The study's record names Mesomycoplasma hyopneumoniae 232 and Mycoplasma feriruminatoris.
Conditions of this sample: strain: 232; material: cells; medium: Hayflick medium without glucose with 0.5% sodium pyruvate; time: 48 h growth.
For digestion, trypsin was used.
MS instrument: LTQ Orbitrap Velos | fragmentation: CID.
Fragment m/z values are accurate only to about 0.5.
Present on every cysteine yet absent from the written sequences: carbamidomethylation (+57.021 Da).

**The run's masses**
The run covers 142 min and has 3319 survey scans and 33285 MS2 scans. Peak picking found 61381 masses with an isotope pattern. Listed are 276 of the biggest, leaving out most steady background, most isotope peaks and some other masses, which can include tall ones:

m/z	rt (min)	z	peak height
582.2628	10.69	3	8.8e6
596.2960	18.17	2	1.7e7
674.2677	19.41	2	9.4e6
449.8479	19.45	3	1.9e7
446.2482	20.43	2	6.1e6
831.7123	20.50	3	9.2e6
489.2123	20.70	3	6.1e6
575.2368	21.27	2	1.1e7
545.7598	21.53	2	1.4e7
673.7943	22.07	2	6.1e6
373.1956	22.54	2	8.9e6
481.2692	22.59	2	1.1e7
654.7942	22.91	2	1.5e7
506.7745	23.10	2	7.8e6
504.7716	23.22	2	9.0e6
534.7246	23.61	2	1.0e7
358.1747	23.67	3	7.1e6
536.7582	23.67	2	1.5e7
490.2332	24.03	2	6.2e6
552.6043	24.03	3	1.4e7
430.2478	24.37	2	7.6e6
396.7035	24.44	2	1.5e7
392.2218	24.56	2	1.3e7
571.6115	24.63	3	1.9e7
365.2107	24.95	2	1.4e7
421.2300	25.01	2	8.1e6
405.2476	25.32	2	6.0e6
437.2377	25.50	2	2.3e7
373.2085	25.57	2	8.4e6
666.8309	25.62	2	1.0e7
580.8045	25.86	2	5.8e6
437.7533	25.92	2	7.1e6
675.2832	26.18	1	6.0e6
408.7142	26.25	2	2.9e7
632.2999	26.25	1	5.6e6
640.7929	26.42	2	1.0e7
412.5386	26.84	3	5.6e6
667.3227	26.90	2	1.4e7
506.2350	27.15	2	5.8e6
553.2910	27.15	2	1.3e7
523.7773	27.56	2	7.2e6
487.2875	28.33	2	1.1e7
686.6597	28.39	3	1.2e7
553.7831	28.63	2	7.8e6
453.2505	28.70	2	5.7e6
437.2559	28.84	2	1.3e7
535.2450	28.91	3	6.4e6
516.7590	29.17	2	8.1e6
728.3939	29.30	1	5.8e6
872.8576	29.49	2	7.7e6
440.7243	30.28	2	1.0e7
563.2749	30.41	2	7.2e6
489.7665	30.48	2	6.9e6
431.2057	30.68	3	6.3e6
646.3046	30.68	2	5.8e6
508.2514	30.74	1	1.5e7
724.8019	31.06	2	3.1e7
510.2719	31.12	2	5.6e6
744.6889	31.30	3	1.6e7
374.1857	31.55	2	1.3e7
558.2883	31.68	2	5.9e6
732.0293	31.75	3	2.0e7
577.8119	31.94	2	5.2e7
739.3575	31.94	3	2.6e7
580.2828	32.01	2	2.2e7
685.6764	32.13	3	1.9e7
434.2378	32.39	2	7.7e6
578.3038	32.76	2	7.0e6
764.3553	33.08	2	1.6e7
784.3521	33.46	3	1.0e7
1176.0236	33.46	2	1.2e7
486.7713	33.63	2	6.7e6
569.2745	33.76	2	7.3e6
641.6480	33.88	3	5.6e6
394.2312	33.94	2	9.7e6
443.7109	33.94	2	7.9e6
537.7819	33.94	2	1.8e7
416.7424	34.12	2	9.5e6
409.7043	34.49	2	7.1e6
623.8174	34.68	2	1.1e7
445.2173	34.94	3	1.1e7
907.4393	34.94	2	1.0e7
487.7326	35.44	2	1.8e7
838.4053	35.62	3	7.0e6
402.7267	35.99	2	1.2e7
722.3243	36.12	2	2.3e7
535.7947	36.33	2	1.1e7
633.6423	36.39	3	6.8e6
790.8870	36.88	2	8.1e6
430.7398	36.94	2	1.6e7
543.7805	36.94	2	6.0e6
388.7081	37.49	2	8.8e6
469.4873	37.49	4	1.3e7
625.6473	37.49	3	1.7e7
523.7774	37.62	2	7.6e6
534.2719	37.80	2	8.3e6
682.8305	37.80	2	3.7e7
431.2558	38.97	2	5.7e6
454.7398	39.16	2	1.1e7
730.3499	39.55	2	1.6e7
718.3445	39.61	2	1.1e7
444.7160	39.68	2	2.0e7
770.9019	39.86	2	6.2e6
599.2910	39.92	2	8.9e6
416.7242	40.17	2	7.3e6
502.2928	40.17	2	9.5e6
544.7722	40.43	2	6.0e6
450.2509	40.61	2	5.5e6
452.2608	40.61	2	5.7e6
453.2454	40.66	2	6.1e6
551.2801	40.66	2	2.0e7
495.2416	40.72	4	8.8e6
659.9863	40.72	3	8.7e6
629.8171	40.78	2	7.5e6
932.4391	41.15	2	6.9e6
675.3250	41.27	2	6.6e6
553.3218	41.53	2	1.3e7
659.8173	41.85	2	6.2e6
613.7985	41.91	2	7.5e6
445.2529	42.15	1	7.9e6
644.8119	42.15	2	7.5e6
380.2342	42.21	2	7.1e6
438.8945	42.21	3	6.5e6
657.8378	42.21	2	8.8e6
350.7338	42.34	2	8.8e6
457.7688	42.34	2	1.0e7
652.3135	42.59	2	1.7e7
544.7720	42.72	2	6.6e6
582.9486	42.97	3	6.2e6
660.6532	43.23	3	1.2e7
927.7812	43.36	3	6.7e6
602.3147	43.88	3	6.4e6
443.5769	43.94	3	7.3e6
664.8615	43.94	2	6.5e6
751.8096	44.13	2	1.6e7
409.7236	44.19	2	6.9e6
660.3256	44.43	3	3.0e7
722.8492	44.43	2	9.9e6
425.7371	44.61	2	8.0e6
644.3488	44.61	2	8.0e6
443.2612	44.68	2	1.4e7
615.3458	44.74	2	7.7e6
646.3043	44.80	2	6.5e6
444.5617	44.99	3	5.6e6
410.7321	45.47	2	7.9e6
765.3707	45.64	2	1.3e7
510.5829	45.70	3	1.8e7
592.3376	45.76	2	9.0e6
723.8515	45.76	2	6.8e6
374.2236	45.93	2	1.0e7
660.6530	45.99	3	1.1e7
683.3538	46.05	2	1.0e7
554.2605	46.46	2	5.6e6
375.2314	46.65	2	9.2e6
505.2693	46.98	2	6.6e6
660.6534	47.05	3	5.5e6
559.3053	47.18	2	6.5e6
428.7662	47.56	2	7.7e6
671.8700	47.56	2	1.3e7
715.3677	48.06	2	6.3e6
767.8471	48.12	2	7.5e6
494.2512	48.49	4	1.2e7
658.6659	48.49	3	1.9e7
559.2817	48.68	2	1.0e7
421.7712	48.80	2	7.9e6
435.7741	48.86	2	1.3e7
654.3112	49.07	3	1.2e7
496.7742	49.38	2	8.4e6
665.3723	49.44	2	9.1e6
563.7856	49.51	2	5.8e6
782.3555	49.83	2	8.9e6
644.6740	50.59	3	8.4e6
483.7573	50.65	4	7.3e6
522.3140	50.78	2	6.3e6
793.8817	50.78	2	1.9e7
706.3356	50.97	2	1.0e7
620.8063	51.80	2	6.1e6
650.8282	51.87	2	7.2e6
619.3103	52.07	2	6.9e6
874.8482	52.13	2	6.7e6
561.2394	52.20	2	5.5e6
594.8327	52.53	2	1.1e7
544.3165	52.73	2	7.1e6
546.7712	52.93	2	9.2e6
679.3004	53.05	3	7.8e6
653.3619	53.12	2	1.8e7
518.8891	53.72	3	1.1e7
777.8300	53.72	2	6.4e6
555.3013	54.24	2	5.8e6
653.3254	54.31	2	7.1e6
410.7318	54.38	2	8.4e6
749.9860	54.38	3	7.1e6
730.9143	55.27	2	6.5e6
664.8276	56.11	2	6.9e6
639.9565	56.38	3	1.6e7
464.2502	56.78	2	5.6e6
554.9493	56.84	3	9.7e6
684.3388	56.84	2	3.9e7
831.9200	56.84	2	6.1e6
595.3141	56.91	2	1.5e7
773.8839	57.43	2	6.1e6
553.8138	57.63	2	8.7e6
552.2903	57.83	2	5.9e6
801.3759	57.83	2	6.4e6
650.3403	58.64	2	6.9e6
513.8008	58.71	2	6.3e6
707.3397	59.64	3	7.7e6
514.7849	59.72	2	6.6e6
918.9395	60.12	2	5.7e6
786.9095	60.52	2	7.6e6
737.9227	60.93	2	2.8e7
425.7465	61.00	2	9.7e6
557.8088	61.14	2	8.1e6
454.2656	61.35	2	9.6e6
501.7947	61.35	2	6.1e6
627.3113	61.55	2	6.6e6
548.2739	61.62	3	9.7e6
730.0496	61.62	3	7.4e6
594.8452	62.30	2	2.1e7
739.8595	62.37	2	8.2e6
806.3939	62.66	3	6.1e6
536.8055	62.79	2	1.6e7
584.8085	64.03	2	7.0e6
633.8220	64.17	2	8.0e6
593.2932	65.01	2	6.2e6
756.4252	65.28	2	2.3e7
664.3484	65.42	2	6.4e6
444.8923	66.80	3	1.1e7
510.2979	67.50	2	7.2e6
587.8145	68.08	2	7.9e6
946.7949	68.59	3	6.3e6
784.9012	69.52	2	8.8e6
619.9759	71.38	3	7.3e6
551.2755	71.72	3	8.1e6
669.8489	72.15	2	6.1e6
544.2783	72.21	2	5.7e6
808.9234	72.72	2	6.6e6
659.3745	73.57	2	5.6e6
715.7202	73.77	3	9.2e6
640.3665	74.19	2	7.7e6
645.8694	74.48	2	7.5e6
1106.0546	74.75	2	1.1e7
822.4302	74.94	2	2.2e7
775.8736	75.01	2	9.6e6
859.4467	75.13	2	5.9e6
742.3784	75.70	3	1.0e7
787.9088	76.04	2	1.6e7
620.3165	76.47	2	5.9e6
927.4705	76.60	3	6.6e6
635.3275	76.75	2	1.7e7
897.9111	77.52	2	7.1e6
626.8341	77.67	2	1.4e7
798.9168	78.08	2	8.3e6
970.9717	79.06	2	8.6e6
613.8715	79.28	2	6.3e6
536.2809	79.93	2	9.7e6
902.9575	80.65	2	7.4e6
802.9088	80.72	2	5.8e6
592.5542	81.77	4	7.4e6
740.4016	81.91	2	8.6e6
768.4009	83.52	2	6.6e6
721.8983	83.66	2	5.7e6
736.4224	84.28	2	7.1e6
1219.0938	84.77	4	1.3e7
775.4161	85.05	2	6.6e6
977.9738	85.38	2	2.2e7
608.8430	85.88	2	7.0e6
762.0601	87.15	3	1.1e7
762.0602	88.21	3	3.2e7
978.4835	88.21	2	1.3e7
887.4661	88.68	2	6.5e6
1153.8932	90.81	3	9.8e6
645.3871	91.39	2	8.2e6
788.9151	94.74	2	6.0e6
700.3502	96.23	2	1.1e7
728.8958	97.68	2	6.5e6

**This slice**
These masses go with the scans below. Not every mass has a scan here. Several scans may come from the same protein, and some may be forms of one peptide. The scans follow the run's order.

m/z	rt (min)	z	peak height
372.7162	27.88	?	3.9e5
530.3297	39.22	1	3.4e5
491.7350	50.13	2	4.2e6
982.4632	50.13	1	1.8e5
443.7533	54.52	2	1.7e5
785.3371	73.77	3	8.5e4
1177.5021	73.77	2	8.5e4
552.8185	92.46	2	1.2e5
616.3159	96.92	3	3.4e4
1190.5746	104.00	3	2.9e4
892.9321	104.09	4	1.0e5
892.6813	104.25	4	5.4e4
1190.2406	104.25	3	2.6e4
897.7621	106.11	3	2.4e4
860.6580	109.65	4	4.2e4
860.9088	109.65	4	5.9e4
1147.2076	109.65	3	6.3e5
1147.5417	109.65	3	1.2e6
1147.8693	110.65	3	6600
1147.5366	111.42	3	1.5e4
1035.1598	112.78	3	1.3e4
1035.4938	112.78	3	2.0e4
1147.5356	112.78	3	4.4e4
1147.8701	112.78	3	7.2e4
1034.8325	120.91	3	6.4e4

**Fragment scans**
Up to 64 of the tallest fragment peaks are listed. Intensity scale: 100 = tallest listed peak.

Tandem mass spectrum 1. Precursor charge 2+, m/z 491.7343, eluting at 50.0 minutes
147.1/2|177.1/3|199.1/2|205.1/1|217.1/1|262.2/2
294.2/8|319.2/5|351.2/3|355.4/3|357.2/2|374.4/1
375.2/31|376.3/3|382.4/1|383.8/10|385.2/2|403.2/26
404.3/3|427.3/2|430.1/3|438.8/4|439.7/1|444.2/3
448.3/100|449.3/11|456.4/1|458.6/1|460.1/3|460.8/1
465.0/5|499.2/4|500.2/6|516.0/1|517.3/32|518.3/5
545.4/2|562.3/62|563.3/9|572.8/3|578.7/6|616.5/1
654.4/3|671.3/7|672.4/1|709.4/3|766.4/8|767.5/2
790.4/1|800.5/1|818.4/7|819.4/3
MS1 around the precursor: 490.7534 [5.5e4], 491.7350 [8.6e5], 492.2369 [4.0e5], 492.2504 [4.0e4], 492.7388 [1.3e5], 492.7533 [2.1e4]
Assignment: ESGFNPGFK (confidence 99%)
From: Enolase (eno, Q601S2, Mesomycoplasma hyopneumoniae)
Labelled peaks: 448.3 (y4+) | 562.3 (y5+) | 517.3 (b5-H2O+) | 403.2 (b4-H2O+) | 449.3 (y4+ M+1) | 383.8 (y7++) | 563.3 (y5+ M+1) | 294.2 (y2+) | 766.4 (y7+) | 671.3 (b7-H2O+) | 818.4 (b8-H2O+) | 351.2 (y3+) | 709.4 (y6+) | 404.3 (b4-H2O+ M+1) | 355.4 (y6++) | 199.1 (b2-H2O+) | 767.5 (y7+ M+1) | 147.1 (y1+) | 672.4 (b7-H2O+ M+1)

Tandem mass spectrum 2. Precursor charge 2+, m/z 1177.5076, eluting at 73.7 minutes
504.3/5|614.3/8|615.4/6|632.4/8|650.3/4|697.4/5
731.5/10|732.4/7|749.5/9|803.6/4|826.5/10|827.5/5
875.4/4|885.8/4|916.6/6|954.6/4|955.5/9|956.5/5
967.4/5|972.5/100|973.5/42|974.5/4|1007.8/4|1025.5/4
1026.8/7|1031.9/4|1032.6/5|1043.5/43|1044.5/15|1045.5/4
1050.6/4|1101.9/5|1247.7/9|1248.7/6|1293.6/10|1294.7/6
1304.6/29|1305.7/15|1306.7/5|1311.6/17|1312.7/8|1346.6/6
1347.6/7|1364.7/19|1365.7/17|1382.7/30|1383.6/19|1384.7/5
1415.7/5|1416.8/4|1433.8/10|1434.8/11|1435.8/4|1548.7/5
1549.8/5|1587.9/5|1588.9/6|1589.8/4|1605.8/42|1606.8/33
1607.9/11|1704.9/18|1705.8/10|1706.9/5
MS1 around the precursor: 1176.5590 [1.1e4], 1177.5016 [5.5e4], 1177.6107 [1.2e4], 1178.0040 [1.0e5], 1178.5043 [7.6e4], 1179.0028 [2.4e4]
Assignment: SGFETQVGDEGGFAPNFNSHEQ (confidence 99%)
From: Enolase (eno, Q601S2, Mesomycoplasma hyopneumoniae)
Labelled peaks: 972.5 (y8+) | 1043.5 (y9+) | 1605.8 (y15+) | 973.5 (y8+ M+1) | 1606.8 (y15+ M+1) | 1382.7 (b14+) | 1304.6 (y12+) | 1383.6 (b14+ M+1) | 1364.7 (b14-H2O+) | 1704.9 (y16+) | 1311.6 (b13+) | 1044.5 (y9+ M+1) | 1305.7 (y12+ M+1) | 1434.8 (y13+ M+1) | 1293.6 (b13-H2O+) | 1705.8 (y16+ M+1) | 1433.8 (y13+) | 731.5 (b7-H2O+) | 955.5 (y8-NH3+) | 1247.7 (y11+) | 749.5 (b7+) | 614.3 (y5+) | 1312.7 (b13+ M+1) | 632.4 (b6-H2O+) | 1248.7 (y11+ M+1) | 956.5 (y8-NH3+ M+1) | 1587.9 (y15-H2O+) | 1548.7 (y14+) | 1415.7 (y13-H2O+) | 1549.8 (y14+ M+1) | 1032.6 (b10-H2O+) | 504.3 (b5-H2O+) | 803.6 (y15++) | 1050.6 (b10+) | 1025.5 (y9-H2O+) | 875.4 (y7+) | 1416.8 (y13-H2O+ M+1) | 954.6 (y8-H2O+) | 650.3 (b6+)

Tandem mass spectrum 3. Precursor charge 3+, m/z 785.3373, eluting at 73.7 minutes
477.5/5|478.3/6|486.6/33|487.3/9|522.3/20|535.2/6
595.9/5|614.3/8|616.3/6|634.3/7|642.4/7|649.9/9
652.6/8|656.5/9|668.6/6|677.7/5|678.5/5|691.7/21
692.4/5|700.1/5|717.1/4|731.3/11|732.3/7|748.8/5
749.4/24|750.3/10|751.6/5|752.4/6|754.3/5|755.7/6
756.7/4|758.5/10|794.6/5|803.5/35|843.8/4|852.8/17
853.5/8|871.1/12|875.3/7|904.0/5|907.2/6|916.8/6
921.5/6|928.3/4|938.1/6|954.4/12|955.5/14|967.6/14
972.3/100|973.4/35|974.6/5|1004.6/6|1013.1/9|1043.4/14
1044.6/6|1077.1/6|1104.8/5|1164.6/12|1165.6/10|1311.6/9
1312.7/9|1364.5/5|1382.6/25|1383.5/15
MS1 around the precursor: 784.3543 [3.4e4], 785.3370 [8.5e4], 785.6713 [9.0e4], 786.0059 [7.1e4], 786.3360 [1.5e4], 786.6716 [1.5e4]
The same neutral mass as scan 2, in a different charge state and at about the same time. Shared peaks include scan 2's b7+, b13+, b14+, y5+, y7+, y8+, y9+ and y15++.
Assignment: SGFETQVGDEGGFAPNFNSHEQ (confidence 99%)
From: Enolase (eno, Q601S2, Mesomycoplasma hyopneumoniae)
Labelled peaks: 972.3 (y8+) | 803.5 (y15++) | 973.4 (y8+ M+1) | 486.6 (y8++) | 1382.6 (b14+) | 749.4 (b7+) | 691.7 (b14++) | 522.3 (b5+) | 852.8 (y16++) | 1383.5 (b14+ M+1) | 955.5 (y8-NH3+) | 967.6 (y18++) | 1043.4 (y9+) | 871.1 (b17++) | 954.4 (y8-H2O+) | 1164.6 (b12+) | 731.3 (b7-H2O+ or b15-H2O++) | 750.3 (b7+ M+1) | 1165.6 (b12+ M+1) | 656.5 (b13++) | 1312.7 (b13+ M+1) | 1311.6 (b13+) | 614.3 (y5+) | 875.3 (y7+) | 921.5 (b9+) | 1104.8 (b21++) | 595.9 (y10++)

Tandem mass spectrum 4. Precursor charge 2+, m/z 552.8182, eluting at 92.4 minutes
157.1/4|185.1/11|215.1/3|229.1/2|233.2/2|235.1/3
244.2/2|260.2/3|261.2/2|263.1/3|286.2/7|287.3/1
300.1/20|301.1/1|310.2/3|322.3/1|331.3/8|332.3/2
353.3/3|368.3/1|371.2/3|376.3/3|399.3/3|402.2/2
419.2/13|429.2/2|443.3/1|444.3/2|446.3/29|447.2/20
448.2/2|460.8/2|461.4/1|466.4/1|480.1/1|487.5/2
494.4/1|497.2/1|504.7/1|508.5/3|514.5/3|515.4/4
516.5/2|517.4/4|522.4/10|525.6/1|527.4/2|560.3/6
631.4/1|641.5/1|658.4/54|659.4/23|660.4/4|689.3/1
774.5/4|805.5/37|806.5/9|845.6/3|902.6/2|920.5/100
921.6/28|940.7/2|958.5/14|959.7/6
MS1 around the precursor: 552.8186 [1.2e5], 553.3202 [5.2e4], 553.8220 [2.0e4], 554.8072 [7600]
Assignment: ALDFLVDAIK (confidence 99%)
From: Enolase (eno, Q601S2, Mesomycoplasma hyopneumoniae)
Labelled peaks: 920.5 (y8+) | 658.4 (y6+) | 805.5 (y7+) | 446.3 (y4+) | 921.6 (y8+ M+1) | 659.4 (b6+) | 447.2 (b4+) | 300.1 (b3+) | 958.5 (b9+) | 419.2 (a4+) | 185.1 (b2+) | 806.5 (y7+ M+1) | 331.3 (y3+) | 959.7 (b9+ M+1) | 560.3 (b5+) | 517.4 (y9++) | 774.5 (b7+) | 660.4 (b6+ M+1) | 157.1 (a2+) | 845.6 (b8+) | 260.2 (y2+) | 448.2 (b4+ M+1) | 902.6 (y8-H2O+)

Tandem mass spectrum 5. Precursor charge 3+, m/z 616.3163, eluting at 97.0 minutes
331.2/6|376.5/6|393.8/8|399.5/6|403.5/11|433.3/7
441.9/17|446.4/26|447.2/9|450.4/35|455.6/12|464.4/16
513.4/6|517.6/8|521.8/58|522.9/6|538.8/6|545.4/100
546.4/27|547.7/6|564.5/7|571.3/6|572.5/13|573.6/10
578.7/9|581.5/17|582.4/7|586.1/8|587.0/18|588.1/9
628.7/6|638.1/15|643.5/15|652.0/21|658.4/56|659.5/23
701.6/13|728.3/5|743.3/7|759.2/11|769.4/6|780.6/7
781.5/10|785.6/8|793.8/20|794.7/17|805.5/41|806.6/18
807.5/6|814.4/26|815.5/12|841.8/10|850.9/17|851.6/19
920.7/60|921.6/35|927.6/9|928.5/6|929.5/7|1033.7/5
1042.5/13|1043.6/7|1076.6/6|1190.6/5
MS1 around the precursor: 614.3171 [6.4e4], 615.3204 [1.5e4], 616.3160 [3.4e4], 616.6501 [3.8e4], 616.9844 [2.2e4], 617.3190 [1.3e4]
Relative to scan 4, the neutral mass is about 742.31 Da heavier. Shared peaks include that scan's y4+, y6+, y7+, y8+ and y9++. Shifted by that mass: that scan's b2+ to 927.6 (b8+ here), b3+ to 1042.5 (b9+ here).
Assignment: FNSHEQALDFLVDAIK (confidence 99%)
From: Enolase (eno, Q601S2, Mesomycoplasma hyopneumoniae)
Labelled peaks: 545.4 (y5+) | 920.7 (y8+) | 521.8 (b9++) | 658.4 (y6+) | 805.5 (y7+) | 921.6 (y8+ M+1) | 546.4 (y5+ M+1) | 814.4 (b7+) | 446.4 (y4+) | 659.5 (y6+ M+1) | 652.0 (b11++) | 793.8 (y14++) | 806.6 (y7+ M+1) | 850.9 (b15++ or y15++) | 464.4 (b8++) | 1042.5 (b9+) | 701.6 (b12++) | 815.5 (b7+ M+1) | 759.2 (b13++) | 403.5 (y7++) | 927.6 (b8+) | 447.2 (y4+ M+1) | 785.6 (b14-H2O++) | 517.6 (y9++) | 743.3 (b6+) | 1043.6 (b9+ M+1) | 928.5 (b8+ M+1) | 1033.7 (y9+)

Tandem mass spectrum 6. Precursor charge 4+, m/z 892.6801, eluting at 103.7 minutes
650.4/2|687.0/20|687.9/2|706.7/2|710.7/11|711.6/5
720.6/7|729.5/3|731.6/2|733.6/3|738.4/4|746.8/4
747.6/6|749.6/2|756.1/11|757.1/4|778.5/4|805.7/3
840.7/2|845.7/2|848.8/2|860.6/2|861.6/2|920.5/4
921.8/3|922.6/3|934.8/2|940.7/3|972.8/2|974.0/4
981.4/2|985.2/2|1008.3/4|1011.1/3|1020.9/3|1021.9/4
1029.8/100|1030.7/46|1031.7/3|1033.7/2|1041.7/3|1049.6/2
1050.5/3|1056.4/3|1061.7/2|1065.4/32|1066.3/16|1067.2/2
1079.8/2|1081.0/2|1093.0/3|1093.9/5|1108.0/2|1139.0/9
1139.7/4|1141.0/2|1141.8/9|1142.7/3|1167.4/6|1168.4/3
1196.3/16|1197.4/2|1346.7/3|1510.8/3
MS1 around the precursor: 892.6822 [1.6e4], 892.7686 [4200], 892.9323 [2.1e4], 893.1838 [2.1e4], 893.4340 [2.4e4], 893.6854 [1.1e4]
Assignment: KSGFETQVGDEGGFAPNFNSHEQALDFLVDAIK (confidence 99%)
From: Enolase (eno, Q601S2, Mesomycoplasma hyopneumoniae)
Labelled peaks: 1029.8 (y18++) | 1065.4 (y19++) | 687.0 (y18+++) | 756.1 (b15++) | 710.7 (y19+++) | 1139.0 (y20++) | 920.5 (y8+) | 1049.6 (b10+) | 1033.7 (y9+) | 861.6 (b17++) | 650.4 (b6+)

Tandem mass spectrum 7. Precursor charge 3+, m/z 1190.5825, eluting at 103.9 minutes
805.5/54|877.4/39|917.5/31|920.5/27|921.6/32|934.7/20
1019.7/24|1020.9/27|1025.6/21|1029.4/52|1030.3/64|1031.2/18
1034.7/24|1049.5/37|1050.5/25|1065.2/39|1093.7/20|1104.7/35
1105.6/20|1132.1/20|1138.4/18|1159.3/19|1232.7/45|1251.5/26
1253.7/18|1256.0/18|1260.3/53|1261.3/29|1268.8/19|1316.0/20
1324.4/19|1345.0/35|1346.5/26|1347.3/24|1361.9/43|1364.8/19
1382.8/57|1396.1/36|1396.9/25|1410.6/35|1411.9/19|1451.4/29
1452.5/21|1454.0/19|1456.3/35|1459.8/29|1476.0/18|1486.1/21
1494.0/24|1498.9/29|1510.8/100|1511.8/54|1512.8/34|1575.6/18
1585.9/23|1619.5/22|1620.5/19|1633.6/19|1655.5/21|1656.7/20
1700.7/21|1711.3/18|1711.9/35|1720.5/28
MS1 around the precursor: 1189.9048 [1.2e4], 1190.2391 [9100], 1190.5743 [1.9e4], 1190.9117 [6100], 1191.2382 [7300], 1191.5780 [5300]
Assignment: KSGFETQVGDEGGFAPNFNSHEQALDFLVDAIK selected as M+2 (confidence 40%); KSGFETQVGDEGGFAPNFN[Deamidated]SHEQALDFLVDAIK selected as M+1 (confidence 35%); KSGFETQVGDEGGFAPN[Deamidated]FNSHEQALDFLVDAIK selected as M+1 (confidence 15%); KSGFETQ[Deamidated]VGDEGGFAPNFNSHEQALDFLVDAIK selected as M+1 (confidence 10%)
From: Enolase (eno, Q601S2, Mesomycoplasma hyopneumoniae)
Labelled peaks for the first candidate: 1510.8 (b15+) | 1511.8 (b15+ M+1) | 805.5 (y7+) | 1260.3 (y23++) | 1029.4 (y18++) | 1232.7 (y11+) | 1361.9 (y12+) | 877.4 (b8+) | 1065.2 (y19++) | 1049.5 (b10+) | 1396.1 (y26++) | 1104.7 (y10+) | 917.5 (b9-NH3+) | 1498.9 (y13+) | 1459.8 (y27++) | 1720.5 (y32++) | 920.5 (y8+) | 1346.5 (y25++) | 1050.5 (b10+ M+1) | 1585.9 (y14+) | 1619.5 (b30++) | 1105.6 (y10+ M+1) | 1711.3 (b32++ or y32-H2O++)

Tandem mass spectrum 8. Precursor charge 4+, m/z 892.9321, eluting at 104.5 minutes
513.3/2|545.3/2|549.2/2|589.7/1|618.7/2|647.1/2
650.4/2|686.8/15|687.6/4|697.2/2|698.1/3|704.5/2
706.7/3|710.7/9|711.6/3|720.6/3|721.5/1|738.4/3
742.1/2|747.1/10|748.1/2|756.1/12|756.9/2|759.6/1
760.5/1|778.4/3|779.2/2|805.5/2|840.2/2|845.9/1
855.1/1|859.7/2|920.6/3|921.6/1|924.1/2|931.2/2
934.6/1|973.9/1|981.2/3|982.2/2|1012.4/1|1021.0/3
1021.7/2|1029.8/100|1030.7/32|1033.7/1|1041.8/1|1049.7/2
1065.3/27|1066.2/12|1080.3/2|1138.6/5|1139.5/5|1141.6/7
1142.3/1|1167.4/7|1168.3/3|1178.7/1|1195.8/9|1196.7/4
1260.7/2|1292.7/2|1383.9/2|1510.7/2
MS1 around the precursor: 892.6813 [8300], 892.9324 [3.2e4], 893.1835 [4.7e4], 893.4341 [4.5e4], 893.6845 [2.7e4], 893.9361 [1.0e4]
Assignment: KSGFETQVGDEGGFAPNFNSHEQALDFLVDAIK selected as M+1 (confidence 80%); KSGFETQVGDEGGFAPN[Deamidated]FNSHEQALDFLVDAIK (confidence 5%)
From: Enolase (eno, Q601S2, Mesomycoplasma hyopneumoniae)
Labelled peaks for the first candidate: 1029.8 (y18++) | 1065.3 (y19++) | 686.8 (y18+++) | 756.1 (b15++) | 747.1 (b15-H2O++) | 1195.8 (y22++) | 710.7 (y19+++) | 1167.4 (y21++) | 1138.6 (y20++) | 778.4 (b7+) | 720.6 (b14++) | 920.6 (y8+) | 981.2 (y17++) | 549.2 (b5+) | 650.4 (b6+) | 805.5 (y7+) | 924.1 (y16++) | 921.6 (y8+ M+1)

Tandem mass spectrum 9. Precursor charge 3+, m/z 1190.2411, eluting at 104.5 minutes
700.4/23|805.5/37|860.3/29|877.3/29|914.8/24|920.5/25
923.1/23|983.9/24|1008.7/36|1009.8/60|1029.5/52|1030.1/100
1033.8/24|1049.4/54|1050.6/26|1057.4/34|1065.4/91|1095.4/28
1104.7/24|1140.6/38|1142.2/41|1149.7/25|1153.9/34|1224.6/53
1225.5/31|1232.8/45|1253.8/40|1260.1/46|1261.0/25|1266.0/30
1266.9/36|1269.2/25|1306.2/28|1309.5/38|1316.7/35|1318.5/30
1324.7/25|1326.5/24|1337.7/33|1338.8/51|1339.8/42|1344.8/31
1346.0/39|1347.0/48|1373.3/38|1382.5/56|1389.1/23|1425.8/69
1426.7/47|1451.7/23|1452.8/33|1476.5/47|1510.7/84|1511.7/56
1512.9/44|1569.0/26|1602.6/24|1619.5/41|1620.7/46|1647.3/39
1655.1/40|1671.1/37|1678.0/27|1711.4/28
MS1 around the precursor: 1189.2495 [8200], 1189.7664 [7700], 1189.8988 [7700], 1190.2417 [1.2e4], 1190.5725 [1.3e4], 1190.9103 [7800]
Assignment: KSGFETQVGDEGGFAPNFNSHEQALDFLVDAIK selected as M+1 (confidence 85%)
From: Enolase (eno, Q601S2, Mesomycoplasma hyopneumoniae)
Labelled peaks: 1065.4 (y19++) | 1382.5 (b26++) | 1049.4 (b10+) | 1029.5 (y18++) | 1260.1 (y23++) | 1232.8 (y11+ or b23++) | 1619.5 (b30++) | 1655.1 (b31++) | 1346.0 (y25++) | 805.5 (y7+) | 1008.7 (b28+++) | 877.3 (b8+) | 1095.4 (b21-H2O++ or b21-NH3++) | 1711.4 (b32++ or y32-H2O++) | 1050.6 (b10+ M+1) | 1569.0 (y14-NH3+) | 920.5 (y8+) | 1324.7 (b25++) | 1104.7 (y10+) | 1033.8 (y9+)

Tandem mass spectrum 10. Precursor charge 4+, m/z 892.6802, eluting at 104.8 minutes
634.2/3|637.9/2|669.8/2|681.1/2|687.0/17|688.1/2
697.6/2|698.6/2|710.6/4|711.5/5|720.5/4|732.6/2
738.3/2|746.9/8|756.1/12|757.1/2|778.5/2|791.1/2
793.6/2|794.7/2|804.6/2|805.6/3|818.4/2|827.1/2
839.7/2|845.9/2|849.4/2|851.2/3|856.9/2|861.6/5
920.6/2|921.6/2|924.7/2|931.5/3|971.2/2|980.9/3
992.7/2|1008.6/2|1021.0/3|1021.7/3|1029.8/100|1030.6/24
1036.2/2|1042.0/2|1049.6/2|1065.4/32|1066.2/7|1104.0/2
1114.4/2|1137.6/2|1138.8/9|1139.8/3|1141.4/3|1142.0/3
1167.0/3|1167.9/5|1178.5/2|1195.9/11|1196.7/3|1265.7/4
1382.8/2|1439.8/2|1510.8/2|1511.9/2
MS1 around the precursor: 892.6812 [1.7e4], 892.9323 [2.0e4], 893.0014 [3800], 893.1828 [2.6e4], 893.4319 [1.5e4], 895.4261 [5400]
The same precursor as scan 6. Recurring here: that scan's b10+, b15++, b17++, y18++, y18+++, y19++ and y20++.
Assignment: KSGFETQVGDEGGFAPNFNSHEQALDFLVDAIK (confidence 99%)
From: Enolase (eno, Q601S2, Mesomycoplasma hyopneumoniae)
Labelled peaks: 1029.8 (y18++) | 1065.4 (y19++) | 687.0 (y18+++) | 756.1 (b15++) | 1195.9 (y22++) | 1138.8 (y20++) | 746.9 (b15-H2O++) | 861.6 (b17++) | 720.5 (b14++) | 1167.0 (y21++) | 805.6 (y7+) | 1104.0 (b21++) | 1049.6 (b10+) | 1439.8 (b14+) | 1178.5 (b11+)

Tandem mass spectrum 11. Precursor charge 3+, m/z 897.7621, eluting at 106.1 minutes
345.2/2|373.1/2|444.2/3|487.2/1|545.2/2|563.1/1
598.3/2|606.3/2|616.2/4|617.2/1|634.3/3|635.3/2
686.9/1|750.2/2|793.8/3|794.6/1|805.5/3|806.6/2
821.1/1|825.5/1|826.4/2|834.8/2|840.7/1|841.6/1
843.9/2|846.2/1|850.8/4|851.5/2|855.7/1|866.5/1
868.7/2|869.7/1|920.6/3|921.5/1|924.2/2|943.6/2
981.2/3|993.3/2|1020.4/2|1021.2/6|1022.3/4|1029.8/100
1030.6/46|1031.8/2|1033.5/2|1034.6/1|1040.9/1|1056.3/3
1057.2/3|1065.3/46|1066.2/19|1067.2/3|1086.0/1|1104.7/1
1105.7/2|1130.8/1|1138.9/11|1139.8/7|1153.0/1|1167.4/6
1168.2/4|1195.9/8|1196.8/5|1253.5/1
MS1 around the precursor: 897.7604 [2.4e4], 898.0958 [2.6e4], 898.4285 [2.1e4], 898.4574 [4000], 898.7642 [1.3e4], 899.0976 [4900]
Against scan 5, the neutral mass is about 844.34 Da heavier. Recurring here: that scan's y7+, y8+, y9+ and y14++.
Assignment: GDEGGFAPNFNSHEQALDFLVDAIK (confidence 99%)
From: Enolase (eno, Q601S2, Mesomycoplasma hyopneumoniae)
Labelled peaks: 1029.8 (y18++) | 1065.3 (y19++) | 1138.9 (y20++) | 1195.9 (y22++) | 1167.4 (y21++) | 616.2 (b7-H2O+) | 850.8 (y15++) | 634.3 (b7+) | 805.5 (y7+) | 920.6 (y8+) | 981.2 (y17++) | 793.8 (y14++) | 1033.5 (y9+) | 924.2 (y16++) | 806.6 (y7+ M+1) | 921.5 (y8+ M+1) | 1034.6 (y9+ M+1) | 617.2 (b7-H2O+ M+1)

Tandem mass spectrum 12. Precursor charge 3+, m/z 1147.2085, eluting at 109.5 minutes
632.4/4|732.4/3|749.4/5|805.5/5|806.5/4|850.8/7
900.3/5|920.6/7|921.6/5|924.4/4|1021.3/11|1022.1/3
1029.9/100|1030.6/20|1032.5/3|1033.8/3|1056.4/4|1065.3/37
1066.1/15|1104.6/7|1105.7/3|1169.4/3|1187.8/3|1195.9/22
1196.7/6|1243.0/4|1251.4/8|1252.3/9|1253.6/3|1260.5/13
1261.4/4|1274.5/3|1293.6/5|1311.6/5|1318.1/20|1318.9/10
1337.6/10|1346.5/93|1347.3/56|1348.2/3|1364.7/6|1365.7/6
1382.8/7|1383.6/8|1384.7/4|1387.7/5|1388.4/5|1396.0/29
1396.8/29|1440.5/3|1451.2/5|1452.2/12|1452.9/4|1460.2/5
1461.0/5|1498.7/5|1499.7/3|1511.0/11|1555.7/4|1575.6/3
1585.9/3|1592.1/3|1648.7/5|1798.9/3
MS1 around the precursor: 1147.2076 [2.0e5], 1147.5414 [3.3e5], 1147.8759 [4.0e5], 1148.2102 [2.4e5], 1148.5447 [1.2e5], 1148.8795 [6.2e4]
Compared with scan 6, the neutral mass is about 128.09 Da lighter. The peaks in common include that scan's y8+, y9+, y18++ and y19++.
Assignment: SGFETQVGDEGGFAPNFNSHEQALDFLVDAIK (confidence 99%)
From: Enolase (eno, Q601S2, Mesomycoplasma hyopneumoniae)
Labelled peaks: 1029.9 (y18++) | 1346.5 (y25++) | 1065.3 (y19++) | 1396.0 (y26++) | 1195.9 (y22++) | 1318.1 (b25++ or y24++) | 1260.5 (y23++ or b24++) | 1337.6 (y25-H2O++ or y25-NH3++) | 1251.4 (y23-H2O++) | 920.6 (y8+) | 1364.7 (b14-H2O+) | 749.4 (b7+) | 1311.6 (b13+) | 805.5 (y7+) | 1293.6 (b13-H2O+) | 632.4 (b6-H2O+) | 732.4 (b7-NH3+) | 1032.5 (b10-H2O+) | 1033.8 (y9+) | 1585.9 (y14+)

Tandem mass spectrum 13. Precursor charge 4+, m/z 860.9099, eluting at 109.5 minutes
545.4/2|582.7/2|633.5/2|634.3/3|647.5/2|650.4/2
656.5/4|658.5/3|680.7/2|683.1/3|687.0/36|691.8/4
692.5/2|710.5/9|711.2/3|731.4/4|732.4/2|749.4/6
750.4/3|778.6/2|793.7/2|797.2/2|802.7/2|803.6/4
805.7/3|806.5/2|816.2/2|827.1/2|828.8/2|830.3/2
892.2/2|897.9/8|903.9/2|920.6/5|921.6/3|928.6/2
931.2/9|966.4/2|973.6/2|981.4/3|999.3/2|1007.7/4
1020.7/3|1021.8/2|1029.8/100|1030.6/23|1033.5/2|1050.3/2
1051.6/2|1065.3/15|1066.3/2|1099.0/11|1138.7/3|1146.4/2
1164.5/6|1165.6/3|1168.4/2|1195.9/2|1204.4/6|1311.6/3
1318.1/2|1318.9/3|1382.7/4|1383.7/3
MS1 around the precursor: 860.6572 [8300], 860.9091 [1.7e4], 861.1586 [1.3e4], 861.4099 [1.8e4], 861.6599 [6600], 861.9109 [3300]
Assignment: SGFETQVGDEGGFAPNFNSHEQALDFLVDAIK selected as M+1 (confidence 60%); SGFETQVGDEGGFAPNFN[Deamidated]SHEQALDFLVDAIK (confidence 20%); SGFETQVGDEGGFAPN[Deamidated]FNSHEQALDFLVDAIK (confidence 10%); SGFETQVGDEGGFAPNFNSHEQ[Deamidated]ALDFLVDAIK (confidence 10%)
From: Enolase (eno, Q601S2, Mesomycoplasma hyopneumoniae)
Labelled peaks for the first candidate: 1029.8 (y18++) | 687.0 (y18+++) | 1065.3 (y19++) | 710.5 (y19+++) | 931.2 (y26+++) | 1164.5 (b12+) | 749.4 (b7+) | 920.6 (y8+) | 1382.7 (b14+) | 731.4 (b7-H2O+) | 1165.6 (b12+ M+1) | 1138.7 (y20++) | 658.5 (y6+) | 1311.6 (b13+) | 1383.7 (b14+ M+1) | 750.4 (b7+ M+1) | 650.4 (b6+)

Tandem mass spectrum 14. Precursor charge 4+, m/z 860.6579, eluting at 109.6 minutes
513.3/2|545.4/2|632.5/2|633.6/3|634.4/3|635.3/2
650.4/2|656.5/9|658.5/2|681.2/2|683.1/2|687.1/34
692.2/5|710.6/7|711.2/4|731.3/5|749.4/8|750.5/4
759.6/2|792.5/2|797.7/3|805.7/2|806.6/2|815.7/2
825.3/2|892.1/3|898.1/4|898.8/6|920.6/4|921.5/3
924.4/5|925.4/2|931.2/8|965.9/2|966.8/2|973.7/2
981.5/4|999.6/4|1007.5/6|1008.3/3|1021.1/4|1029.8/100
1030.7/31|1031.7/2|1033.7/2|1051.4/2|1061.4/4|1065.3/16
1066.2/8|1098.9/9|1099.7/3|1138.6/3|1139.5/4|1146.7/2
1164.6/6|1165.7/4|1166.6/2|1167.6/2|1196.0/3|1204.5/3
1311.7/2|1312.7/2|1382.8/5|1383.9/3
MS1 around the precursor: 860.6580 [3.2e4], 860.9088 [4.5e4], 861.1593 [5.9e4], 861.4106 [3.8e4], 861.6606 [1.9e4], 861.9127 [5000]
Same neutral mass as scan 12, in a different charge state and at about the same time. The peaks in common include scan 12's b7+, b13+, y8+, y9+, y18++ and y19++.
Assignment: SGFETQVGDEGGFAPNFNSHEQALDFLVDAIK (confidence 99%)
From: Enolase (eno, Q601S2, Mesomycoplasma hyopneumoniae)
Labelled peaks: 1029.8 (y18++) | 687.1 (y18+++) | 1065.3 (y19++) | 656.5 (b13++) | 749.4 (b7+) | 1164.6 (b12+) | 920.6 (y8+) | 750.5 (b7+ M+1) | 1165.7 (b12+ M+1) | 1312.7 (b13+ M+1) | 1311.7 (b13+) | 1033.7 (y9+) | 650.4 (b6+) | 806.6 (b8+) | 658.5 (y6+)

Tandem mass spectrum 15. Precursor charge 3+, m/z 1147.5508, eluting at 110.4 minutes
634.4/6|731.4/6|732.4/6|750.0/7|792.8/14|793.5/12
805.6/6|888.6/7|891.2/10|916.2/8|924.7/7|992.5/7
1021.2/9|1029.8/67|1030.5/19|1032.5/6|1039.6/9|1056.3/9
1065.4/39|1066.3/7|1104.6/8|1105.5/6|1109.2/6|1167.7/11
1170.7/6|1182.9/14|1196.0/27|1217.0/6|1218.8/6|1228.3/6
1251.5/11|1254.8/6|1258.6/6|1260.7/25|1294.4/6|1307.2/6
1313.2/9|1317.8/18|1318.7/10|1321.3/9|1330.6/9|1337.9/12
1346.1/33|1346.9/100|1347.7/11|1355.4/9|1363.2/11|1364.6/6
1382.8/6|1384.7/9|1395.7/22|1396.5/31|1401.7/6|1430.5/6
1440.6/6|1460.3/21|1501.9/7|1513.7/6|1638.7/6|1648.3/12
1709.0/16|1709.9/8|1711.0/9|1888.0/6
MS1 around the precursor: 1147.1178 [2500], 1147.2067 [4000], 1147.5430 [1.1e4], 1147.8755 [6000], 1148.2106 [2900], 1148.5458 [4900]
Compared with scan 12, this peptide measures about 1.03 Da heavier. The peaks in common include scan 12's y7+, y18++, y19++, y25++ and y26++.
Assignment: SGFETQVGDEGGFAPNFN[Deamidated]SHEQALDFLVDAIK (confidence 50%); SGFETQVGDEGGFAPNFNSHEQALDFLVDAIK selected as M+1 (confidence 15%); SGFETQVGDEGGFAPN[Deamidated]FNSHEQALDFLVDAIK (confidence 15%); SGFETQVGDEGGFAPNFNSHEQ[Deamidated]ALDFLVDAIK (confidence 5%)
From: Enolase (eno, Q601S2, Mesomycoplasma hyopneumoniae)
Labelled peaks for the first candidate: 1346.9 (y25++) | 1029.8 (y18++) | 1065.4 (y19++) | 1396.5 (y26++) | 1260.7 (y23++) | 1460.3 (y27++) | 1337.9 (y25-H2O++) | 793.5 (y14++) | 1167.7 (y21++) | 1021.2 (y18-H2O++) | 1104.6 (y10+) | 1501.9 (y28-H2O++) | 750.0 (y13++) | 924.7 (y16++) | 1382.8 (b14+) | 1364.6 (b14-H2O+) | 1105.5 (y10+ M+1) | 732.4 (b7-NH3+) | 805.6 (y7+) | 1294.4 (b13-NH3+) | 1638.7 (b31-H2O++)

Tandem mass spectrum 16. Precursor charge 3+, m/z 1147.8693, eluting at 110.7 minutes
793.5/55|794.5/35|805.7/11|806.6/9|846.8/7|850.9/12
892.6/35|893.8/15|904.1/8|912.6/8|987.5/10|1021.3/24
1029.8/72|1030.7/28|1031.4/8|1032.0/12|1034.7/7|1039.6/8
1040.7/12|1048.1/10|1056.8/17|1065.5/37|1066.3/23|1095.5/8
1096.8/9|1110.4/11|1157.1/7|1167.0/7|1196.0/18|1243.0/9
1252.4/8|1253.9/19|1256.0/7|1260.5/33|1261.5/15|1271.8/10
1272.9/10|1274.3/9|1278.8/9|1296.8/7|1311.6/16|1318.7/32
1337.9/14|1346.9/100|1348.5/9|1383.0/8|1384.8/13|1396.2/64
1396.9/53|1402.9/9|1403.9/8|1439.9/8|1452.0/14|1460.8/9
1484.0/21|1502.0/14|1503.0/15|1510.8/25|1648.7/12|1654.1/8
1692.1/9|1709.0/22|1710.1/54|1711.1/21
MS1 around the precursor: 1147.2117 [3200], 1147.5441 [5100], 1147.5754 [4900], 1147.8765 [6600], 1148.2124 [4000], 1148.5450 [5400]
Assignment: SGFETQVGDEGGFAPNFN[Deamidated]SHEQALDFLVDAIK selected as M+1 (confidence 80%); SGFETQVGDEGGFAPN[Deamidated]FNSHEQALDFLVDAIK selected as M+1 (confidence 10%)
From: Enolase (eno, Q601S2, Mesomycoplasma hyopneumoniae)
Labelled peaks for the first candidate: 1346.9 (y25++) | 1029.8 (y18++) | 1396.2 (y26++) | 793.5 (y14++) | 1065.5 (y19++) | 1260.5 (y23++) | 1510.8 (y28++) | 1311.6 (b13+) | 1040.7 (b20++) | 850.9 (y15++) | 1648.7 (y30++) | 805.7 (y7+) | 1031.4 (b20-H2O++)

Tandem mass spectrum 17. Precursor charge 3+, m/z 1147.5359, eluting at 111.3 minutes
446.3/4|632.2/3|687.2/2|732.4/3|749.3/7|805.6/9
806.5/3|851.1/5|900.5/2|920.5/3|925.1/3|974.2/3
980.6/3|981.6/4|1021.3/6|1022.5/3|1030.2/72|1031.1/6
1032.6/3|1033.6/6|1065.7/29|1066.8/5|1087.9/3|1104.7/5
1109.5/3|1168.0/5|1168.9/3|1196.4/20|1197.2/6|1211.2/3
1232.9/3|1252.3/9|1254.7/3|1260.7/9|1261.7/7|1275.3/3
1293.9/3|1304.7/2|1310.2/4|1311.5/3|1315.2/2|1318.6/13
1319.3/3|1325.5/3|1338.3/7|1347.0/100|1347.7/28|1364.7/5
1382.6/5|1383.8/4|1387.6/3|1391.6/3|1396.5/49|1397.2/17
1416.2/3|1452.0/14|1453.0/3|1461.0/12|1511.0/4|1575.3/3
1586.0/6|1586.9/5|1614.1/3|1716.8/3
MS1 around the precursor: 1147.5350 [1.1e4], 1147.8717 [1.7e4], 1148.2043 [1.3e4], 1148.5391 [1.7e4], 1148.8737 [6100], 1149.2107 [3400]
Against scan 12, the neutral mass is about 0.98 Da heavier. Shared peaks include scan 12's y7+, y9+, y14+, y18++, y19++, y22++, y25++ and y26++.
Assignment: SGFETQVGDEGGFAPNFN[Deamidated]SHEQALDFLVDAIK (confidence 65%); SGFETQVGDEGGFAPN[Deamidated]FNSHEQALDFLVDAIK (confidence 20%); SGFETQVGDEGGFAPNFNSHEQ[Deamidated]ALDFLVDAIK (confidence 10%)
From: Enolase (eno, Q601S2, Mesomycoplasma hyopneumoniae)
Labelled peaks for the first candidate: 1347.0 (y25++) | 1030.2 (y18++) | 1396.5 (y26++) | 1065.7 (y19++) | 1196.4 (y22++) | 1452.0 (y27-NH3++) | 1318.6 (b25++ or y24++) | 1260.7 (y23++) | 805.6 (y7+) | 1252.3 (b24-H2O++ or y23-NH3++) | 749.3 (b7+) | 1586.0 (y14+) | 1033.6 (y9+) | 1364.7 (b14-H2O+) | 1104.7 (y10+) | 851.1 (y15++) | 1382.6 (b14+) | 1586.9 (y14+ M+1) | 1511.0 (y28++) | 446.3 (y4+) | 981.6 (y17++) | 1311.5 (b13+) | 1232.9 (y11+) | 1575.3 (y29++) | 732.4 (b7-NH3+)

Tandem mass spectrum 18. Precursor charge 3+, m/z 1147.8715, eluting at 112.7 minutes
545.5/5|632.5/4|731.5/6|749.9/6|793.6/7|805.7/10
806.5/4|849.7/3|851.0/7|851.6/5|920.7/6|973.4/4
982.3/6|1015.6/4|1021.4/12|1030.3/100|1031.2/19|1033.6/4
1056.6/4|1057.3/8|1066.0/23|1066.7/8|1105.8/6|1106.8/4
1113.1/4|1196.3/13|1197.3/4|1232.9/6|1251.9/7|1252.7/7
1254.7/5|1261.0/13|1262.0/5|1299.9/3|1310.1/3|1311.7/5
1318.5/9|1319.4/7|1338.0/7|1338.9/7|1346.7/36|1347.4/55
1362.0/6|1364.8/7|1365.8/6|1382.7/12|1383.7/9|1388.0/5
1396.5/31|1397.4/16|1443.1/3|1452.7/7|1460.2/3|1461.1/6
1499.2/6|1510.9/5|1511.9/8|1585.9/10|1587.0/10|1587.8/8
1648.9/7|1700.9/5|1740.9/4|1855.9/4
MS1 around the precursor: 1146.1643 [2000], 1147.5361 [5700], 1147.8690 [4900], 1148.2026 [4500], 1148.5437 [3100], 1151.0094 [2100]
Assignment: SGFETQVGDEGGFAPNFN[Deamidated]SHEQALDFLVDAIK selected as M+1 (confidence 75%); SGFETQVGDEGGFAPN[Deamidated]FN[Deamidated]SHEQALDFLVDAIK (confidence 15%)
From: Enolase (eno, Q601S2, Mesomycoplasma hyopneumoniae)
Labelled peaks for the first candidate: 1030.3 (y18++) | 1346.7 (y25++) | 1396.5 (y26++) | 1066.0 (y19++) | 1196.3 (y22++) | 1261.0 (y23++ or b24++) | 1382.7 (b14+) | 1021.4 (y18-H2O++ or y18-NH3++) | 1587.0 (y14+ M+1) | 1585.9 (y14+) | 805.7 (y7+) | 1383.7 (b14+ M+1) | 1318.5 (y24++ or b25++) | 1648.9 (y30++) | 1364.8 (b14-H2O+) | 793.6 (y14++) | 1232.9 (y11+) | 920.7 (y8+) | 1365.8 (b14-H2O+ M+1) | 731.5 (b7-H2O+) | 1362.0 (y12+) | 1510.9 (y28++) | 1700.9 (y15+) | 1311.7 (b13+) | 545.5 (y5+) | 1015.6 (y9-H2O+) | 1855.9 (b18+) | 1740.9 (b17+)

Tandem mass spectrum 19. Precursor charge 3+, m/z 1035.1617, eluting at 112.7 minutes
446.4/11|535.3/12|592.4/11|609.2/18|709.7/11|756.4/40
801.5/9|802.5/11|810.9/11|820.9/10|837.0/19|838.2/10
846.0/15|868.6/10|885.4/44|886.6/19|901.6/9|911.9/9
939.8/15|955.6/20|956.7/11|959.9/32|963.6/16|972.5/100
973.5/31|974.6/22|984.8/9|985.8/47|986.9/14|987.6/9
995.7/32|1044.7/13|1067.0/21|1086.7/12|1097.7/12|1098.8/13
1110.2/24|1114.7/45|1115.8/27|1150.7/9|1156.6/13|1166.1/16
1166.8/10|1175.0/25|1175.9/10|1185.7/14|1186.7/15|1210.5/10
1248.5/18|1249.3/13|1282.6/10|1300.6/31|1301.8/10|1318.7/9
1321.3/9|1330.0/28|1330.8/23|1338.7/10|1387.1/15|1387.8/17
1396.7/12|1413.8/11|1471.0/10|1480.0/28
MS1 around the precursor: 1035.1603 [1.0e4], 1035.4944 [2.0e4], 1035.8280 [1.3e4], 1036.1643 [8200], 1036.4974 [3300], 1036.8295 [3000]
Assignment: ESGFNPGFKGEN[Deamidated]AVAIAIDAAASEFYNGQK (confidence 65%); ESGFN[Deamidated]PGFKGENAVAIAIDAAASEFYNGQK (confidence 10%)
From: Enolase (eno, Q601S2, Mesomycoplasma hyopneumoniae), if the peptide is right
Labelled peaks for the first candidate: 972.5 (y8+) | 1114.7 (y10+) | 885.4 (y7+) | 756.4 (y6+) | 995.7 (b20++) | 959.9 (b19++) | 1300.6 (y12+) | 973.5 (y8+ M+1) | 1330.0 (b26++) | 1115.8 (y10+ M+1) | 1110.2 (b23++) | 837.0 (b17-H2O++) | 886.6 (y7+ M+1) | 846.0 (b17++) | 1185.7 (y11+) | 535.3 (b5+) | 1396.7 (y13-NH3+) | 446.4 (y4+) | 1413.8 (y13+) | 1301.8 (y12+ M+1) | 801.5 (b16-H2O++) | 1150.7 (b11+)

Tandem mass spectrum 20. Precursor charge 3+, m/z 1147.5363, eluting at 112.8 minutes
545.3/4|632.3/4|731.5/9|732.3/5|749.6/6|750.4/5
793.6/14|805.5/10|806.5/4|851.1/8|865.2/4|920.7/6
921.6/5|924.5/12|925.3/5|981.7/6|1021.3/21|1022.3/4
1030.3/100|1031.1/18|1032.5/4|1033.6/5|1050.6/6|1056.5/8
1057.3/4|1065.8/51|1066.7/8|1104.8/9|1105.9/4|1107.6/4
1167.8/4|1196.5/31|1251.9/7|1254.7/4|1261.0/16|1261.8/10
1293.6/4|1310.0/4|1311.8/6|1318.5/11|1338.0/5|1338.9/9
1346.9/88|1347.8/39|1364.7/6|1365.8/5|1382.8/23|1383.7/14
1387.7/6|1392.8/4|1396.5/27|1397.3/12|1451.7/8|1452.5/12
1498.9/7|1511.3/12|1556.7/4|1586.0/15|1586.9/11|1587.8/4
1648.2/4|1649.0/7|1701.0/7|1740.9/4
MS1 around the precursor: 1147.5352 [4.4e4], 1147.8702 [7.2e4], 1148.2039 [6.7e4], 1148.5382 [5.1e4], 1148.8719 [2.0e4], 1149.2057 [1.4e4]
Relative to scan 12, this peptide measures about 0.98 Da heavier. The peaks in common include scan 12's b13+, y7+, y8+, y14+, y18++, y19++, y25++ and y26++.
Assignment: SGFETQVGDEGGFAPNFN[Deamidated]SHEQALDFLVDAIK (confidence 50%); SGFETQVGDEGGFAPNFNSHEQ[Deamidated]ALDFLVDAIK (confidence 40%)
From: Enolase (eno, Q601S2, Mesomycoplasma hyopneumoniae)
Labelled peaks for the first candidate: 1030.3 (y18++) | 1346.9 (y25++) | 1065.8 (y19++) | 1196.5 (y22++) | 1396.5 (y26++) | 1382.8 (b14+) | 1021.3 (y18-H2O++) | 1261.0 (y23++) | 1586.0 (y14+) | 1383.7 (b14+ M+1) | 793.6 (y14++) | 924.5 (y16++) | 1318.5 (y24++) | 1586.9 (y14+ M+1) | 805.5 (y7+) | 731.5 (b7-H2O+) | 1104.8 (y10+) | 851.1 (y15++) | 1701.0 (y15+) | 1498.9 (y13+) | 1649.0 (y30++) | 920.7 (y8+) | 1364.7 (b14-H2O+) | 749.6 (b7+) | 1050.6 (b10+) | 1311.8 (b13+) | 981.7 (y17++) | 732.3 (b7-H2O+ M+1) | 1740.9 (b17+) | 1032.5 (b10-H2O+) | 1167.8 (y21++) | 1105.9 (y10+ M+1) | 1648.2 (b31++) | 1293.6 (b13-H2O+) | 1107.6 (b11+) | 545.3 (y5+)

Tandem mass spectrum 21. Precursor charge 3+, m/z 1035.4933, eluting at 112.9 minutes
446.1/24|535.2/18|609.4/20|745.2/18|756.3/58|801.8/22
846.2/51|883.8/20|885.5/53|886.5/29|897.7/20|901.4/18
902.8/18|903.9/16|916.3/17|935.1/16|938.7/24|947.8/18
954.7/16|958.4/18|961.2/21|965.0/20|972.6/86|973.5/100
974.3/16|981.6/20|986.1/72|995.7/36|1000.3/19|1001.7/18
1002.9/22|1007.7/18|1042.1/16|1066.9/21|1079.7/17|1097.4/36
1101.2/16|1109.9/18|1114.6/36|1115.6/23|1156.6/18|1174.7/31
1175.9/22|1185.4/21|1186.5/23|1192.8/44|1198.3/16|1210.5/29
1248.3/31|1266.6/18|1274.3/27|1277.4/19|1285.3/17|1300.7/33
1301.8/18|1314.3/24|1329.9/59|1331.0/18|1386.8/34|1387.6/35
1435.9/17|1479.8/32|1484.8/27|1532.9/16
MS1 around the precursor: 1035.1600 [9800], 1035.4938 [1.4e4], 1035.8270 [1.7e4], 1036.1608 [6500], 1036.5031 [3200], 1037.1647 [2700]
Assignment: ESGFNPGFKGEN[Deamidated]AVAIAIDAAASEFYNGQK selected as M+1 (confidence 85%)
From: Enolase (eno, Q601S2, Mesomycoplasma hyopneumoniae)
Labelled peaks: 972.6 (y8+) | 1329.9 (b26++) | 756.3 (y6+) | 885.5 (y7+) | 846.2 (b17++) | 995.7 (b20++) | 1114.6 (y10+) | 1386.8 (b27++) | 1300.7 (y12+) | 1248.3 (b25++) | 1174.7 (b24++) | 886.5 (y7+ M+1) | 1484.8 (y14+) | 1115.6 (y10+ M+1) | 1066.9 (b22++) | 609.4 (y5+) | 745.2 (b15-H2O++) | 902.8 (b18++) | 535.2 (b5+) | 1301.8 (y12+ M+1) | 1285.3 (y25++) | 1042.1 (y20++) | 1101.2 (b23-H2O++)

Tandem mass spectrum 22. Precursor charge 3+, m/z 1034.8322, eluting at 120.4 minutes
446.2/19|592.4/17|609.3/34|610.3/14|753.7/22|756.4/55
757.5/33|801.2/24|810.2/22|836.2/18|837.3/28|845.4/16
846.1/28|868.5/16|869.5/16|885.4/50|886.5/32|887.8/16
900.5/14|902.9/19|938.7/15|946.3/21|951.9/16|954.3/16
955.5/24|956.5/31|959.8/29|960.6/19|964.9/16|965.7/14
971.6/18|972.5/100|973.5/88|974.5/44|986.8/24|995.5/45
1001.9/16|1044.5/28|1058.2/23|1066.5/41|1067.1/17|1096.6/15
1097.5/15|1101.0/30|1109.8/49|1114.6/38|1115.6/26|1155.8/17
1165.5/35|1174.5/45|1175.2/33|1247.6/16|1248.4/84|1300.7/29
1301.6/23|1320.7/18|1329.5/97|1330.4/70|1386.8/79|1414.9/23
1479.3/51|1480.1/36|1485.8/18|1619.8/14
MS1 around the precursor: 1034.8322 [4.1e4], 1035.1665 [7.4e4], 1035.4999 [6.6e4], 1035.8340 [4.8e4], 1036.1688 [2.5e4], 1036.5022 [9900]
Assignment: ESGFNPGFKGENAVAIAIDAAASEFYNGQK (confidence 90%)
From: Enolase (eno, Q601S2, Mesomycoplasma hyopneumoniae)
Labelled peaks: 972.5 (y8+) | 1329.5 (b26++) | 756.4 (y6+) | 885.4 (y7+) | 1109.8 (b23++) | 1174.5 (b24++) | 1066.5 (b22++) | 1114.6 (y10+) | 609.3 (y5+) | 757.5 (y6+ M+1) | 886.5 (y7+ M+1) | 959.8 (b19++) | 1300.7 (y12+) | 1115.6 (y10+ M+1) | 955.5 (y8-NH3+) | 801.2 (b16-H2O++) | 1301.6 (y12+ M+1) | 1414.9 (b28++) | 810.2 (b16++) | 753.7 (b15++) | 446.2 (y4+) | 845.4 (b17++) | 1247.6 (b25++ or b12-NH3+) | 868.5 (y7-NH3+) | 1096.6 (y10-H2O+) | 610.3 (y5+ M+1)

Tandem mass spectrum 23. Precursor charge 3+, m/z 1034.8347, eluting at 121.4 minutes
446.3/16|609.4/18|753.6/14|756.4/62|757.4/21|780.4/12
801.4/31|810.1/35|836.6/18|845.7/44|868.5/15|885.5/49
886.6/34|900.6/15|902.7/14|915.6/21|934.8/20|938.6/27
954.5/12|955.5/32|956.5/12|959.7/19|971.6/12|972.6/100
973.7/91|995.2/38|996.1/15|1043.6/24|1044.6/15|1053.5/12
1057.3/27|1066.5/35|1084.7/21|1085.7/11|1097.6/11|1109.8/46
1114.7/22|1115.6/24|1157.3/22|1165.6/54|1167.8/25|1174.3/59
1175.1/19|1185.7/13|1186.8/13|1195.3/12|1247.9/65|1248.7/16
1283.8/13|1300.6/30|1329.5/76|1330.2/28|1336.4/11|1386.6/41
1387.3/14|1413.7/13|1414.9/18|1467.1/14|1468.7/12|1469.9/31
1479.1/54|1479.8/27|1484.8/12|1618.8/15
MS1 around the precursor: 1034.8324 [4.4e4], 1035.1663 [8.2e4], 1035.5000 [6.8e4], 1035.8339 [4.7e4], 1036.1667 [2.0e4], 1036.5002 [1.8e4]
The same precursor as scan 22. Shared peaks include scan 22's b28++, y4+, y5+, y6+, y7+, y8+, y10+ and y12+.
Assignment: ESGFNPGFKGENAVAIAIDAAASEFYNGQK (confidence 99%)
From: Enolase (eno, Q601S2, Mesomycoplasma hyopneumoniae)
Labelled peaks: 972.6 (y8+) | 1329.5 (b26++) | 1247.9 (b25++) | 756.4 (y6+) | 1174.3 (b24++) | 1479.1 (b29++) | 885.5 (y7+) | 1109.8 (b23++) | 845.7 (b17++) | 1386.6 (b27++) | 995.2 (b20++) | 810.1 (b16++) | 1066.5 (b22++) | 886.6 (y7+ M+1) | 1469.9 (b29-H2O++) | 1300.6 (y12+) | 1043.6 (y9+) | 1114.7 (y10+) | 757.4 (y6+ M+1) | 959.7 (b19++) | 1414.9 (b28++) | 609.4 (y5+) | 836.6 (b8+ or b17-H2O++) | 446.3 (y4+) | 1044.6 (y9+ M+1) | 868.5 (y7-NH3+) | 1618.8 (b16+) | 753.6 (b15++) | 1185.7 (y11+) | 1413.7 (y13+) | 954.5 (y8-H2O+) | 1484.8 (y14+)

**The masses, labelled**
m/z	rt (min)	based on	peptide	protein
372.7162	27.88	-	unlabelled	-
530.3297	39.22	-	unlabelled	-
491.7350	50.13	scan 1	ESGFNPGFK	eno
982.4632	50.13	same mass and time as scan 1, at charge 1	ESGFNPGFK	eno
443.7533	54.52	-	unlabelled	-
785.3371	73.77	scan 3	SGFETQVGDEGGFAPNFNSHEQ	eno
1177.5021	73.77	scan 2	SGFETQVGDEGGFAPNFNSHEQ	eno
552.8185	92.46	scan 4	ALDFLVDAIK	eno
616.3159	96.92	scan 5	FNSHEQALDFLVDAIK	eno
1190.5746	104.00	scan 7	KSGFETQVGDEGGFAPNFNSHEQALDFLVDAIK selected as M+2 (uncertain)	eno
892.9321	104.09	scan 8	KSGFETQVGDEGGFAPNFNSHEQALDFLVDAIK selected as M+1 (modification uncertain)	eno
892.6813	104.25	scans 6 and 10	KSGFETQVGDEGGFAPNFNSHEQALDFLVDAIK	eno
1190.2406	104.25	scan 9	KSGFETQVGDEGGFAPNFNSHEQALDFLVDAIK selected as M+1	eno
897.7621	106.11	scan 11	GDEGGFAPNFNSHEQALDFLVDAIK	eno
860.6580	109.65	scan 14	SGFETQVGDEGGFAPNFNSHEQALDFLVDAIK	eno
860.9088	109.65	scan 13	SGFETQVGDEGGFAPNFNSHEQALDFLVDAIK selected as M+1 (uncertain)	eno
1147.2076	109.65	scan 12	SGFETQVGDEGGFAPNFNSHEQALDFLVDAIK	eno
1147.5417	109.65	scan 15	SGFETQVGDEGGFAPNFN[Deamidated]SHEQALDFLVDAIK (uncertain)	eno
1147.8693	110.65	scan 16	SGFETQVGDEGGFAPNFN[Deamidated]SHEQALDFLVDAIK selected as M+1 (uncertain)	eno
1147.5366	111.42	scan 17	SGFETQVGDEGGFAPNFN[Deamidated]SHEQALDFLVDAIK (site uncertain)	eno
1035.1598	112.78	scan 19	ESGFNPGFKGEN[Deamidated]AVAIAIDAAASEFYNGQK (uncertain)	eno, if the peptide is right
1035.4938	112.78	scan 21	ESGFNPGFKGEN[Deamidated]AVAIAIDAAASEFYNGQK selected as M+1	eno
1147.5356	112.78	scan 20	SGFETQVGDEGGFAPNFN[Deamidated]SHEQALDFLVDAIK (site uncertain)	eno
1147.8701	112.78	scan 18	SGFETQVGDEGGFAPNFN[Deamidated]SHEQALDFLVDAIK selected as M+1 (modification uncertain)	eno
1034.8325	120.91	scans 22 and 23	ESGFNPGFKGENAVAIAIDAAASEFYNGQK	eno

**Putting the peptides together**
- Scans 1, 2, 3, 4, 5, 6, 7, 8, 9, 10, 11, 12, 13, 14, 15, 16, 17, 18, 20, 21, 22 and 23: 8 peptides of Enolase (eno, Q601S2, Mesomycoplasma hyopneumoniae). These scans cover residues 199-261 of its 452 residues. Scan 19 may belong here too.